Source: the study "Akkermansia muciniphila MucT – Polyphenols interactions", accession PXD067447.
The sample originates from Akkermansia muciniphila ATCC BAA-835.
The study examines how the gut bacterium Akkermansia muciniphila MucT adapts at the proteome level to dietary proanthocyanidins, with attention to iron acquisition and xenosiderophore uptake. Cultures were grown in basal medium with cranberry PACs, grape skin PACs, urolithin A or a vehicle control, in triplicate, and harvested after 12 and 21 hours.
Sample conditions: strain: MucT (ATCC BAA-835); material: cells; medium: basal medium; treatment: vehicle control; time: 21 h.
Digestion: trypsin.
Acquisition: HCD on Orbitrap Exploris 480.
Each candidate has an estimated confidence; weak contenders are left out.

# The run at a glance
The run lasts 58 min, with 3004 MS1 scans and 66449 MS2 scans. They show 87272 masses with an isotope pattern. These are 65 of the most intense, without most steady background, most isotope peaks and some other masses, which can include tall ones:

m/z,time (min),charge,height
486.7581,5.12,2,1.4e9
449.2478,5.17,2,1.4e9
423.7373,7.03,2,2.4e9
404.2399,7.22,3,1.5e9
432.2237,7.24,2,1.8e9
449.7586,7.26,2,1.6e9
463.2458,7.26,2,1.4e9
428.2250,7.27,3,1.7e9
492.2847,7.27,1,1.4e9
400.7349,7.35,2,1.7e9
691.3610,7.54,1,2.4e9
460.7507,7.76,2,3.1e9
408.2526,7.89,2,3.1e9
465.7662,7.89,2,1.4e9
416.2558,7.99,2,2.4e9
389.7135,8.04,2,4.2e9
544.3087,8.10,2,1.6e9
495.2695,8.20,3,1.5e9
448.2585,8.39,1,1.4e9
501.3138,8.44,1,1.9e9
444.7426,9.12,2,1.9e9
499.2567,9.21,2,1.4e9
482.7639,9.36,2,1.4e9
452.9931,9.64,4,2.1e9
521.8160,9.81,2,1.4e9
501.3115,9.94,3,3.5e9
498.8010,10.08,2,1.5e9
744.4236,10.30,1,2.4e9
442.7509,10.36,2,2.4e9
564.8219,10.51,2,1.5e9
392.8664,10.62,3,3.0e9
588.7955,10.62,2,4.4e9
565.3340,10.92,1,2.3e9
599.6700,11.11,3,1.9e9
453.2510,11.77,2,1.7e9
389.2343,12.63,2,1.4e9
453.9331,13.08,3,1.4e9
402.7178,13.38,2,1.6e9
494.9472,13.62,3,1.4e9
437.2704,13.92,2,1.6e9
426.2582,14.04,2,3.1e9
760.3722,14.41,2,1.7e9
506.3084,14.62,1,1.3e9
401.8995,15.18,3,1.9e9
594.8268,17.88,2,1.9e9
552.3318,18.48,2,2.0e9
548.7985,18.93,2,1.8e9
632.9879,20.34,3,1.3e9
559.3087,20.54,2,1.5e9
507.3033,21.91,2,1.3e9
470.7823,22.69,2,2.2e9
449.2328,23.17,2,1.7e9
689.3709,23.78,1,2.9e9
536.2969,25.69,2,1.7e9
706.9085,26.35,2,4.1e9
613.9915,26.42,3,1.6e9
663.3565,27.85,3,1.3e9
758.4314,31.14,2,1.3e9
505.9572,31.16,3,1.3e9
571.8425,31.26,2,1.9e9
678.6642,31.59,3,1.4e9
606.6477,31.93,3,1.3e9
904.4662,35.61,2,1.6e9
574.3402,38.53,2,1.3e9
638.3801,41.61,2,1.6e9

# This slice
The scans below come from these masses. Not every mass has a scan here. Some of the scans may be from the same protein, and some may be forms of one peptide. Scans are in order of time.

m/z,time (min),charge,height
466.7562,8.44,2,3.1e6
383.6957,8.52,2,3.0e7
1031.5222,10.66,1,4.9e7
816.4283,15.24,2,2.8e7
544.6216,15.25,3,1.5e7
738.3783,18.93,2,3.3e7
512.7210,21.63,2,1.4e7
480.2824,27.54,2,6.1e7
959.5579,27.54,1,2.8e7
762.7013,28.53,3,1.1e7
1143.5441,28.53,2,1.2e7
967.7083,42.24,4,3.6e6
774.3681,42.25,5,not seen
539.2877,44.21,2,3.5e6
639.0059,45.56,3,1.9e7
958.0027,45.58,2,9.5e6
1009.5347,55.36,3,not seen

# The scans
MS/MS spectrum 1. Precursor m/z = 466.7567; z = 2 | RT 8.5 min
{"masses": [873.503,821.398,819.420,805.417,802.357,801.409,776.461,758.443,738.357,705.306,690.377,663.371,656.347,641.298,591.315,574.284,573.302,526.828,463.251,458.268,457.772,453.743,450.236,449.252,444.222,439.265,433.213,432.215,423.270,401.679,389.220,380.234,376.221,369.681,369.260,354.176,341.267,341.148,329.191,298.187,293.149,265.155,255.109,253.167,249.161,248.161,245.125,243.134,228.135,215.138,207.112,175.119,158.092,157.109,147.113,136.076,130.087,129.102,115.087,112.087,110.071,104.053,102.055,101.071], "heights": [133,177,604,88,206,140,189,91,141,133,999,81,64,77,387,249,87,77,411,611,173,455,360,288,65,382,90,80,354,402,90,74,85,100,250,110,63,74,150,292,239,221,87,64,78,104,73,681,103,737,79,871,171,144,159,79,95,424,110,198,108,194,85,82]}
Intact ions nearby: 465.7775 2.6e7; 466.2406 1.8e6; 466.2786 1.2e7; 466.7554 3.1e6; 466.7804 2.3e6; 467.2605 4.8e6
Marked peaks: 147.113 = y1 +K; 248.161 = y2 +T; 376.221 = y3 +Q; 463.251 = y4 +S; 591.315 = y5 +Q; 690.377 = y6 +V; 819.420 = y7 +E; 243.134 = b2 +IE; 129.102 = y1-H2O; 130.087 = y1-NH3; 573.302 = y5-H2O; 574.284 = y5-NH3; 801.409 = y7-H2O; 215.138 = a2; 101.071 = Imm-Q; 102.055 = Imm-E
Best candidate: IEVQSQTK [confident, 99%]

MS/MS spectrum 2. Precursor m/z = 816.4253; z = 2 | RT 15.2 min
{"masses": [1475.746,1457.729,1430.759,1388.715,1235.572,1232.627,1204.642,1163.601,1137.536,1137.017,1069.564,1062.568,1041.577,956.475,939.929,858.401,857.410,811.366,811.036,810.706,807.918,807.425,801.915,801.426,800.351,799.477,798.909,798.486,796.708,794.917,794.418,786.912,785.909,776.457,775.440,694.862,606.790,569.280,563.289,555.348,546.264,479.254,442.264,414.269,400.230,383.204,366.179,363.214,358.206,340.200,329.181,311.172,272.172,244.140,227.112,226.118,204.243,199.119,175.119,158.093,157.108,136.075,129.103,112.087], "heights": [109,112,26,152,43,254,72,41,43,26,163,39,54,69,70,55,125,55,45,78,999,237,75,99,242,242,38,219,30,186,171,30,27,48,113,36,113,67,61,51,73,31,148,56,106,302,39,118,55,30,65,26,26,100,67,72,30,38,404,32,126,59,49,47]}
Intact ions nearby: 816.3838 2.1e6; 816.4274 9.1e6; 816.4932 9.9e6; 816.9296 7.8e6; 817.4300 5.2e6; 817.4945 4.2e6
Marked peaks: 175.119 = y1 +R; 400.230 = y3 +PQ; 563.289 = y4 +Y; 775.440 = y6 +VI; 1062.568 = y9 +GTE; 1163.601 = y10 +T; 1388.715 = y12 +PQ; 694.862 = y12^2; 1475.746 = y13 +S; 244.140 = b2 +RS; 857.410 = b8; 956.475 = b9 +V; 1069.564 = b10 +I; 1232.627 = b11 +Y; 1457.729 = b13 +PQ; 157.108 = y1-H2O; 158.093 = y1-NH3; 383.204 = y3-NH3; 546.264 = y4-NH3; 227.112 = b2-NH3; 807.425 = precursor-H2O^2; 807.918 = precursor-NH3^2; 226.118 = internal PQ; 112.087 = Imm-R-NH3; 136.075 = Imm-Y
Best candidate: RSPQTGTEVIYPQR [probable, 90%]

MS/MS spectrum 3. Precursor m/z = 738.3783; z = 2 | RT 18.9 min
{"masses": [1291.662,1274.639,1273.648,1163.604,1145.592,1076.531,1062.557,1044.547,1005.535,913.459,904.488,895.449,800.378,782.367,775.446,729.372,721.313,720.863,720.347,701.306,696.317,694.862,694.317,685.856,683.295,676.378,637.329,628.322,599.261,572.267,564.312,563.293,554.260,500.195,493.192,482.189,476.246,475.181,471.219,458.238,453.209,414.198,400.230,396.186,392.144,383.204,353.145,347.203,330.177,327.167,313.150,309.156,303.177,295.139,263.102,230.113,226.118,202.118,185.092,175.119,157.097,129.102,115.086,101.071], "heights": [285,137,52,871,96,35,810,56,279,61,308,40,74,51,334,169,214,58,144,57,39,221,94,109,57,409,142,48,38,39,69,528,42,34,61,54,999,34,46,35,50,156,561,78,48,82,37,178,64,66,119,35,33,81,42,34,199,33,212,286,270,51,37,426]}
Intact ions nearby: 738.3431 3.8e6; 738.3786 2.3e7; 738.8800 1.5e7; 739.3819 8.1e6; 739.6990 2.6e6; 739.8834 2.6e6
Relative to scan 2, the neutral mass is about 156.09 Da lighter. Shared peaks include that scan's y1, y3, y4, y6, y9, y10 and y12^2. Shifted by that mass: that scan's b8 to 701.306 (b7 here), b9 to 800.378 (b8 here), b10 to 913.459 (b9 here), b11 to 1076.531 (b10 here).
Marked peaks: 175.119 = y1 +R; 303.177 = y2 +Q; 400.230 = y3 +P; 563.293 = y4 +Y; 676.378 = y5 +I; 775.446 = y6 +V; 904.488 = y7 +E; 1005.535 = y8 +T; 1062.557 = y9 +G; 1163.604 = y10 +T; 1291.662 = y11 +Q; 694.862 = y12^2 +P; 185.092 = b2 +SP; 313.150 = b3 +Q; 414.198 = b4 +T; 471.219 = b5 +G; 572.267 = b6 +T; 701.306 = b7 +E; 800.378 = b8 +V; 913.459 = b9 +I; 1076.531 = b10 +Y; 383.204 = y3-NH3; 1044.547 = y9-H2O; 1145.592 = y10-H2O; 1273.648 = y11-H2O; 1274.639 = y11-NH3; 637.329 = y11-H2O^2; 685.856 = y12-H2O^2; 295.139 = b3-H2O; 396.186 = b4-H2O; 453.209 = b5-H2O; 554.260 = b6-H2O; 683.295 = b7-H2O; 782.367 = b8-H2O; 895.449 = b9-H2O; 157.097 = a2; 729.372 = precursor-H2O^2; 202.118 = internal QT-CO; 226.118 = internal PQ; 230.113 = internal QT; 309.156 = internal PQT-H2O; 327.167 = internal PQT; 101.071 = Imm-Q
Best candidate: SPQTGTEVIYPQR [confident, 99%]

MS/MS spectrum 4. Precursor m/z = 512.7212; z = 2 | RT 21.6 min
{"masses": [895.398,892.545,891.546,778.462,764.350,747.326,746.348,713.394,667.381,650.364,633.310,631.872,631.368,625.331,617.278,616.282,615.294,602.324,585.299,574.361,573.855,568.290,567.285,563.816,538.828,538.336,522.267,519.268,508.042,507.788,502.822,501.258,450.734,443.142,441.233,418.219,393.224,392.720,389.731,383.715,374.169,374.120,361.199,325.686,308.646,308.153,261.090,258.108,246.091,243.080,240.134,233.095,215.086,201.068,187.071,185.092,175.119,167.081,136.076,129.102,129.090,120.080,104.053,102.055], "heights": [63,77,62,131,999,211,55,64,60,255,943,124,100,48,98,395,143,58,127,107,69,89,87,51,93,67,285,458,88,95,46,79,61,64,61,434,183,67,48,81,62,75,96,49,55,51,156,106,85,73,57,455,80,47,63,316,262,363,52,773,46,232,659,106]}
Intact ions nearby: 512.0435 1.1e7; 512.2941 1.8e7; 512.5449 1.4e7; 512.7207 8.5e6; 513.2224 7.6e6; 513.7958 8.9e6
Marked peaks: 175.119 = y1 +R; 361.199 = y2 +W; 418.219 = y3 +G; 519.268 = y4 +T; 633.310 = y5 +N; 764.350 = y6 +M; 895.398 = y7 +M; 261.090 = b2 +EM; 501.258 = y4-H2O; 615.294 = y5-H2O; 616.282 = y5-NH3; 308.153 = y5-H2O^2; 308.646 = y5-NH3^2; 747.326 = y6-NH3; 374.169 = y6-NH3^2; 243.080 = b2-H2O; 374.120 = b3-H2O; 102.055 = a1; 233.095 = a2; 246.091 = internal MN; 104.053 = Imm-M
Best candidate: EMMNTGWR [confident, 99%]

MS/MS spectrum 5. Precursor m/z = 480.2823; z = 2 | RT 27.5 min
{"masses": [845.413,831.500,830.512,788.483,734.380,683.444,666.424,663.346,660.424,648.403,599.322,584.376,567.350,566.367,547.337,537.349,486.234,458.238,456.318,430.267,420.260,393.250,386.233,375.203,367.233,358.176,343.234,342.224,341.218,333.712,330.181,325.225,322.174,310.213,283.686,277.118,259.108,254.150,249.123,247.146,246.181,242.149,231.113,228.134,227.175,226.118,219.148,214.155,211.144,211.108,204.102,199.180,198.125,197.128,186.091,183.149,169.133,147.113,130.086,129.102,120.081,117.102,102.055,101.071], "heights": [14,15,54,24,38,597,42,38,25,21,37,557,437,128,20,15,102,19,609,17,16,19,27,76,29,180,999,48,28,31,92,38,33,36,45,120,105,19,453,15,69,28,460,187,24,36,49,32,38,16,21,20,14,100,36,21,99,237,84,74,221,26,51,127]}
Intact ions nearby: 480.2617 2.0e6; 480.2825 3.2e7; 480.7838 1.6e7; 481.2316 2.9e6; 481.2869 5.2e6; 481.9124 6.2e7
Marked peaks: 147.113 = y1 +K; 246.181 = y2 +V; 343.234 = y3 +P; 456.318 = y4 +L; 584.376 = y5 +Q; 683.444 = y6 +V; 342.224 = y6^2; 830.512 = y7 +F; 277.118 = b2 +EF; 129.102 = y1-H2O; 130.086 = y1-NH3; 325.225 = y3-H2O; 567.350 = y5-NH3; 666.424 = y6-NH3; 333.712 = y6-NH3^2; 259.108 = b2-H2O; 358.176 = b3-H2O; 486.234 = b4-H2O; 599.322 = b5-H2O; 102.055 = a1; 249.123 = a2; 169.133 = internal PV-CO; 183.149 = internal LP-CO; 197.128 = internal PV; 211.144 = internal LP; 214.155 = internal QL-CO; 228.134 = internal VQ; 242.149 = internal QL; 310.213 = internal LPV; 341.218 = internal VQL; 375.203 = internal FVQ; 101.071 = Imm-Q; 120.081 = Imm-F
Best candidate: EFVQLPVK [confident, 99%]

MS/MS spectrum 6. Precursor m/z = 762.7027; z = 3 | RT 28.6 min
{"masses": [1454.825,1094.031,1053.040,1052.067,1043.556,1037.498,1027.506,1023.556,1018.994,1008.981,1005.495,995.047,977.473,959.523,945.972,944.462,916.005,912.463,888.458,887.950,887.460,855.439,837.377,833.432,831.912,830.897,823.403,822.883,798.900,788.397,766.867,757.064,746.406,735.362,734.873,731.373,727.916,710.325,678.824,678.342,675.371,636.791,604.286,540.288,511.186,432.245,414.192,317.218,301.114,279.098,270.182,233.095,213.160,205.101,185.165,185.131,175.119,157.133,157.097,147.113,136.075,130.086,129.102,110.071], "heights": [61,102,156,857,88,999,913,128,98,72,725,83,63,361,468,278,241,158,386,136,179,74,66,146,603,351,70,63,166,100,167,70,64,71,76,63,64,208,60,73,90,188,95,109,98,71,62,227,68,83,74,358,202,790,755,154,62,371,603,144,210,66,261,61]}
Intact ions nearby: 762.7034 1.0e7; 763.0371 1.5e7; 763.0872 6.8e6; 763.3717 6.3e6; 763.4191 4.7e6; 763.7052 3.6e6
Marked peaks: 147.113 = y1 +K; 317.218 = y3 +GI; 432.245 = y4 +D; 675.371 = y7 +SGV; 746.406 = y8 +A; 833.432 = y9 +S; 731.373 = y14^2; 788.397 = y15^2 +N; 831.912 = y16^2 +S; 888.458 = y17^2 +I; 945.972 = y18^2 +D; 1027.506 = y19^2 +Y; 233.095 = b2 +TM; 511.186 = b4 +YD; 129.102 = y1-H2O; 130.086 = y1-NH3; 823.403 = y16-NH3^2; 1018.994 = y19-NH3^2; 205.101 = a2; 136.075 = Imm-Y
Best candidate: TMYDISNNNRLMSASGVDGIK [confident, 99%]

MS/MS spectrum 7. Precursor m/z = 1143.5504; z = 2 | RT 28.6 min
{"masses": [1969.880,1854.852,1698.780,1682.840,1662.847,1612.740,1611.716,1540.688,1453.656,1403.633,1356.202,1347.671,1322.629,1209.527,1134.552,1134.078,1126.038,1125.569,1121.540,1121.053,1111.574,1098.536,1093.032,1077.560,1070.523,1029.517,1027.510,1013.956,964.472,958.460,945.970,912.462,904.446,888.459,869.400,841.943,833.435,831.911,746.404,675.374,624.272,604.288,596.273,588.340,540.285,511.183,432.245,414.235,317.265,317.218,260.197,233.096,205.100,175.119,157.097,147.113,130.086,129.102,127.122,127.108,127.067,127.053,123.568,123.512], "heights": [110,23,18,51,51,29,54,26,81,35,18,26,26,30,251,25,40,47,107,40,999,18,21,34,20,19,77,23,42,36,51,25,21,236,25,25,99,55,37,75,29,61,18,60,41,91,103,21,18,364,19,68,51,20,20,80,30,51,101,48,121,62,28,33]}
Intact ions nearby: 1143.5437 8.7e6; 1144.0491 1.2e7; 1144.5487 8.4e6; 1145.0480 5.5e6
Same neutral mass as scan 6, in a different charge state and at about the same time. Recurring here: scan 6's y4, y7, y8, y9, y16^2, y17^2, y18^2 and y19^2.
Marked peaks: 147.113 = y1 +K; 260.197 = y2 +I; 317.218 = y3 +G; 432.245 = y4 +D; 588.340 = y6 +GV; 675.374 = y7 +S; 746.404 = y8 +A; 833.435 = y9 +S; 964.472 = y10 +M; 1077.560 = y11 +L; 1662.847 = y16; 831.911 = y16^2; 888.459 = y17^2 +I; 945.970 = y18^2 +D; 1027.510 = y19^2 +Y; 1093.032 = y20^2 +M; 233.096 = b2 +TM; 511.183 = b4 +YD; 624.272 = b5 +I; 1209.527 = b10; 1322.629 = b11 +L; 1453.656 = b12 +M; 1540.688 = b13 +S; 1611.716 = b14 +A; 1698.780 = b15 +S; 1854.852 = b17 +GV; 1969.880 = b18 +D; 1013.956 = b19^2 +G; 129.102 = y1-H2O; 130.086 = y1-NH3; 414.235 = y4-H2O; 596.273 = b10-H2O^2; 869.400 = b16-H2O^2; 205.100 = a2; 1134.552 = precursor-H2O^2; 157.097 = internal GV
Best candidate: TMYDISNNNRLMSASGVDGIK [confident, 99%]

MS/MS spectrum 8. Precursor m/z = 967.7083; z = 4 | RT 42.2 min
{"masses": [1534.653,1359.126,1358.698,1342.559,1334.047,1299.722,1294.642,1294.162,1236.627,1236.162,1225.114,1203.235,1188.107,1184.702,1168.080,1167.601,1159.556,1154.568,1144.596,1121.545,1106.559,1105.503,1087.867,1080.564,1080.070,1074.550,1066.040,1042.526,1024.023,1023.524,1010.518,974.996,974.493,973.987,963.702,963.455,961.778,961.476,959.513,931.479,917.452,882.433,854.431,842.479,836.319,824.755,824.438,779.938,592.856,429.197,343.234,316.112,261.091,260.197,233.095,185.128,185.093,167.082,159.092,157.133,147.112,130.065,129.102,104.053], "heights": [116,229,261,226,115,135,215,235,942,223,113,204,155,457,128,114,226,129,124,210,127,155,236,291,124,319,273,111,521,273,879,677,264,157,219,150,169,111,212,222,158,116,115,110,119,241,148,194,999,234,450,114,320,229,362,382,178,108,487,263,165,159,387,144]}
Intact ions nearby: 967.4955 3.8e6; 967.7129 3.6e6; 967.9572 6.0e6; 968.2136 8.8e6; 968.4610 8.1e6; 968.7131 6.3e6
Marked peaks: 147.112 = y1 +K; 343.234 = y3 +PV; 1184.702 = y10; 592.856 = y10^2; 1299.722 = y11 +D; 779.938 = y13^2 +MK; 931.479 = y16^2 +GMD; 974.996 = y17^2 +S; 1010.518 = y18^2 +A; 1074.550 = y19^2 +Q; 1167.601 = y20^2 +W; 1087.867 = y27^3; 1121.545 = y28^3 +T; 1159.556 = y29^3 +N; 1203.235 = y30^3 +M; 261.091 = b2 +EM; 1105.503 = b9; 1534.653 = b12 +WEN; 1342.559 = b22^2; 129.102 = y1-H2O; 1066.040 = y19-NH3^2; 1334.047 = b22-NH3^2; 233.095 = a2; 963.455 = precursor-NH3^4; 104.053 = Imm-M; 159.092 = Imm-W; 963.702 = precursor-NH3^4 iso1
Best candidate: EMMNTGWRVWENWQASGMDMKDPKEFVQLPVK [probable, 90%]

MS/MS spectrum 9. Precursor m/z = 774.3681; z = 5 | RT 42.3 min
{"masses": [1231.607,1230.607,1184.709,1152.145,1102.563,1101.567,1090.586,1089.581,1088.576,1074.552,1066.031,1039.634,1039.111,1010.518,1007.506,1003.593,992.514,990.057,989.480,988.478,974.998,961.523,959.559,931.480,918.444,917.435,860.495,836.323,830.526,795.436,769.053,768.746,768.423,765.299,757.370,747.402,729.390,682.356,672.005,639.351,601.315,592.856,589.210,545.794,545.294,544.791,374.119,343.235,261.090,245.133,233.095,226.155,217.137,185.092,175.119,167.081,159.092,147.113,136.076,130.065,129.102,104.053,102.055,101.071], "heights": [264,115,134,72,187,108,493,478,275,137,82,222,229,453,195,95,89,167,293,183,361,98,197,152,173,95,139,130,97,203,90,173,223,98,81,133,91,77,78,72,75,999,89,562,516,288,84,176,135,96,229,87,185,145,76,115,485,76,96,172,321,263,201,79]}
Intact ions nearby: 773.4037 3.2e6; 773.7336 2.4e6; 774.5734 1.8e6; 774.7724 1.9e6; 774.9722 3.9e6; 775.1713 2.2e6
The same neutral mass as scan 8, in a different charge state and at about the same time. Recurring here: that scan's y1, y3, y10, y10^2, y16^2, y17^2, y18^2 and y19^2.
Marked peaks: 147.113 = y1 +K; 343.235 = y3 +PV; 830.526 = y7; 959.559 = y8 +E; 1184.709 = y10 +PK; 592.856 = y10^2; 931.480 = y16^2; 974.998 = y17^2 +S; 1010.518 = y18^2 +A; 1074.552 = y19^2 +Q; 261.090 = b2 +EM; 129.102 = y1-H2O; 1066.031 = y19-NH3^2; 374.119 = b3-H2O; 589.210 = b5-H2O; 102.055 = a1; 233.095 = a2; 729.390 = internal PKEFVQ; 101.071 = Imm-Q; 104.053 = Imm-M; 159.092 = Imm-W
Best candidate: EMMNTGWRVWENWQASGMDMKDPKEFVQLPVK [probable, 90%]

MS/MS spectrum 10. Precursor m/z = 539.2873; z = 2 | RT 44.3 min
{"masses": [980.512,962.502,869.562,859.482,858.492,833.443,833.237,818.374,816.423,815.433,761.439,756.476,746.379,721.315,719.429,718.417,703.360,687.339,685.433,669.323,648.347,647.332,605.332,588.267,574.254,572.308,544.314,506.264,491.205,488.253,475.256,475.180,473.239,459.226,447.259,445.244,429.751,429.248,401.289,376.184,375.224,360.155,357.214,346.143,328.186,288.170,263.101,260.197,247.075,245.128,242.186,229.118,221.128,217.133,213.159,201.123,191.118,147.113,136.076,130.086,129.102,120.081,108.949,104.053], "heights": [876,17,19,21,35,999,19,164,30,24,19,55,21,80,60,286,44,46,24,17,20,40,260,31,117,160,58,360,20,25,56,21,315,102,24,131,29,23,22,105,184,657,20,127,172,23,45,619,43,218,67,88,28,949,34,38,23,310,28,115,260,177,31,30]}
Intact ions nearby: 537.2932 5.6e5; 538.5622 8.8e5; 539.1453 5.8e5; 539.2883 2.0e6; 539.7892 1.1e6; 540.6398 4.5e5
Marked peaks: nothing assigned
Best candidate: no peptide assigned

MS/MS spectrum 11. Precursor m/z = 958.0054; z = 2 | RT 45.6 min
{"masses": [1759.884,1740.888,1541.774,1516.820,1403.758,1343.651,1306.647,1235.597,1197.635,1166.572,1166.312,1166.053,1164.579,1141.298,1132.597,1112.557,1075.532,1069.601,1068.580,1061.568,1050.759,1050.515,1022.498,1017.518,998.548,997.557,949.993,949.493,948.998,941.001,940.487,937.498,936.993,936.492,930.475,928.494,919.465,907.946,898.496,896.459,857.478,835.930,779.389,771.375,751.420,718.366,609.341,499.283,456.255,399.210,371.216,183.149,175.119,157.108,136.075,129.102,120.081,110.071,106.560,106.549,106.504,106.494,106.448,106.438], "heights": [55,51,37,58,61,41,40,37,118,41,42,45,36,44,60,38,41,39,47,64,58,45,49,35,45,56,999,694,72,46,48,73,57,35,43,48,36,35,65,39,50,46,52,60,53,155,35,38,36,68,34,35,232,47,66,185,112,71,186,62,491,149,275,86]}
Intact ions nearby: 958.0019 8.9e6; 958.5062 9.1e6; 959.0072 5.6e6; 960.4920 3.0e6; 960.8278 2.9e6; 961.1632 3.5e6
Marked peaks: 175.119 = y1 +R; 718.366 = y6; 1017.518 = y9 +VAE; 1164.579 = y10 +F; 1306.647 = y12 +AA; 399.210 = b5; 609.341 = b7 +PI; 751.420 = b9 +AA; 898.496 = b10 +F; 997.557 = b11 +V; 499.283 = b11^2; 1068.580 = b12 +A; 1197.635 = b13 +E; 1740.888 = b18; 157.108 = y1-H2O; 456.255 = y4-NH3; 371.216 = a5; 948.998 = precursor-H2O^2; 949.493 = precursor-NH3^2; 120.081 = Imm-F; 949.993 = precursor-NH3^2 iso1
Best candidate: RGGGAPIAAFVAEMNNLAR [confident, 99%]

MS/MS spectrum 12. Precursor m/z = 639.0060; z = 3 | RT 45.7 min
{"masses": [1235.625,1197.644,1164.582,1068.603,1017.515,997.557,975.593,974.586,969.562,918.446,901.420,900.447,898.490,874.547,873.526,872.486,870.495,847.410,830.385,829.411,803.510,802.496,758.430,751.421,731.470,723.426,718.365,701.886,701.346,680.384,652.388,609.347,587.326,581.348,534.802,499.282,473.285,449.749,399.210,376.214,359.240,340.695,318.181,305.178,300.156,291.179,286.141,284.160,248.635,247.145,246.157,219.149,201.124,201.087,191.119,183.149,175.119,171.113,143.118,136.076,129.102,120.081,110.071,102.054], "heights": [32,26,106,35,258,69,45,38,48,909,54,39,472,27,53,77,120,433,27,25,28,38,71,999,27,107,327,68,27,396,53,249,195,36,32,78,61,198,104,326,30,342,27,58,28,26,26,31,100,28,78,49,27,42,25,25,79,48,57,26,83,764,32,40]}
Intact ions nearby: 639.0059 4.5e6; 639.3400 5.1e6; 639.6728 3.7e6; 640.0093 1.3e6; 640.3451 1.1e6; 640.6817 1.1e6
The same neutral mass as scan 11, at another charge and at about the same time. Recurring here: that scan's b11, b11^2, b12, b13, y1, y6, y9 and y10.
Marked peaks: 175.119 = y1 +R; 246.157 = y2 +A; 359.240 = y3 +L; 473.285 = y4 +N; 587.326 = y5 +N; 718.365 = y6 +M; 847.410 = y7 +E; 918.446 = y8 +A; 1017.515 = y9 +V; 1164.582 = y10 +F; 1235.625 = y11 +A; 399.210 = b5; 248.635 = b6^2 +P; 609.347 = b7 +I; 305.178 = b7^2; 680.384 = b8 +A; 340.695 = b8^2; 751.421 = b9 +A; 376.214 = b9^2; 898.490 = b10 +F; 449.749 = b10^2; 997.557 = b11 +V; 499.282 = b11^2; 1068.603 = b12 +A; 534.802 = b12^2; 1197.644 = b13 +E; 701.346 = y6-NH3; 830.385 = y7-NH3; 901.420 = y8-NH3; 581.348 = a7; 652.388 = a8; 723.426 = a9; 870.495 = a10; 969.562 = a11; 143.118 = internal VA-CO; 171.113 = internal VA; 201.087 = internal AE; 219.149 = internal FV-CO; 247.145 = internal FV; 300.156 = internal VAE; 318.181 = internal AFV; 102.054 = Imm-E; 120.081 = Imm-F
Best candidate: RGGGAPIAAFVAEMNNLAR [confident, 99%]

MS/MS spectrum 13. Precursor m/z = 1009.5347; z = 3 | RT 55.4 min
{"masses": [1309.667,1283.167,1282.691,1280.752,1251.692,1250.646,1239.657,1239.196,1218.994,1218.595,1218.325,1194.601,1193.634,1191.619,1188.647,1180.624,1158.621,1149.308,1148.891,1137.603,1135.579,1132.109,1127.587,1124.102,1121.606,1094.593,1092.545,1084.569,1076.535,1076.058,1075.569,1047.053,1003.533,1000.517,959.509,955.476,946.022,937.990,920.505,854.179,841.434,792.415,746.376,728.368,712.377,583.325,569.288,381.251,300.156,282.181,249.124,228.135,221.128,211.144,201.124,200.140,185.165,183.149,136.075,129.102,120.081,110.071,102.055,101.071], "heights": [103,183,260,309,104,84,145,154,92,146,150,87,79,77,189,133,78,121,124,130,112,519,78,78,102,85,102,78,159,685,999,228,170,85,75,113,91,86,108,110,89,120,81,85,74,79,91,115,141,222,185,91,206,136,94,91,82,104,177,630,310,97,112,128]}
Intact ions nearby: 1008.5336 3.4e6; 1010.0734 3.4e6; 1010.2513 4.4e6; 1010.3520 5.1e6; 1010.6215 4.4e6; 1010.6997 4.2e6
Marked peaks: 946.022 = y18^2; 1003.533 = y19^2 +D; 1047.053 = y20^2 +S; 1075.569 = y21^2 +G; 1132.109 = y22^2 +L; 1188.647 = y23^2 +L; 1282.691 = y25^2 +ST; 300.156 = b3 +DAL; 746.376 = b7-H2O; 120.081 = Imm-F; 136.075 = Imm-Y
Best candidate: DALYSTLLGSDNVSALTVASFVGRDLVSR [probable, 90%]

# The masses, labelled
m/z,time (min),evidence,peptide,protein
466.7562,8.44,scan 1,IEVQSQTK,Peptidase S11 D-alanyl-D-alanine carboxypeptidase 1 (B2UL29)
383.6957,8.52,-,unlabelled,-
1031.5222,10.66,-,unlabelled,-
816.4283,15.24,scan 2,RSPQTGTEVIYPQR,Peptidase S11 D-alanyl-D-alanine carboxypeptidase 1 (B2UL29)
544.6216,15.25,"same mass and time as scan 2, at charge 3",RSPQTGTEVIYPQR,Peptidase S11 D-alanyl-D-alanine carboxypeptidase 1 (B2UL29)
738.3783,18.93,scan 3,SPQTGTEVIYPQR,Peptidase S11 D-alanyl-D-alanine carboxypeptidase 1 (B2UL29)
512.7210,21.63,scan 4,EMMNTGWR,Peptidase S11 D-alanyl-D-alanine carboxypeptidase 1 (B2UL29)
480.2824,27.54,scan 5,EFVQLPVK,Peptidase S11 D-alanyl-D-alanine carboxypeptidase 1 (B2UL29)
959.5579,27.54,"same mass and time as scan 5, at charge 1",EFVQLPVK,Peptidase S11 D-alanyl-D-alanine carboxypeptidase 1 (B2UL29)
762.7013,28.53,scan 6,TMYDISNNNRLMSASGVDGIK,Peptidase S11 D-alanyl-D-alanine carboxypeptidase 1 (B2UL29)
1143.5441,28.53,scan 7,TMYDISNNNRLMSASGVDGIK,Peptidase S11 D-alanyl-D-alanine carboxypeptidase 1 (B2UL29)
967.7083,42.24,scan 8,EMMNTGWRVWENWQASGMDMKDPKEFVQLPVK,Peptidase S11 D-alanyl-D-alanine carboxypeptidase 1 (B2UL29)
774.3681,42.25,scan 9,EMMNTGWRVWENWQASGMDMKDPKEFVQLPVK,Peptidase S11 D-alanyl-D-alanine carboxypeptidase 1 (B2UL29)
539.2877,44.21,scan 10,unlabelled,-
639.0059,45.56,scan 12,RGGGAPIAAFVAEMNNLAR,Peptidase S11 D-alanyl-D-alanine carboxypeptidase 1 (B2UL29)
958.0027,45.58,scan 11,RGGGAPIAAFVAEMNNLAR,Peptidase S11 D-alanyl-D-alanine carboxypeptidase 1 (B2UL29)
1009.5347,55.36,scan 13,DALYSTLLGSDNVSALTVASFVGRDLVSR,Peptidase S11 D-alanyl-D-alanine carboxypeptidase 1 (B2UL29)

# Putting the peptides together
- Scans 1, 2, 3, 4, 5, 6, 7, 8, 9, 11, 12 and 13: 9 peptides of Peptidase S11 D-alanyl-D-alanine carboxypeptidase 1 (Amuc_1480, B2UL29). These scans cover residues 103-150, 203-210, 213-233, 256-269 and 286-317 of its 323 residues.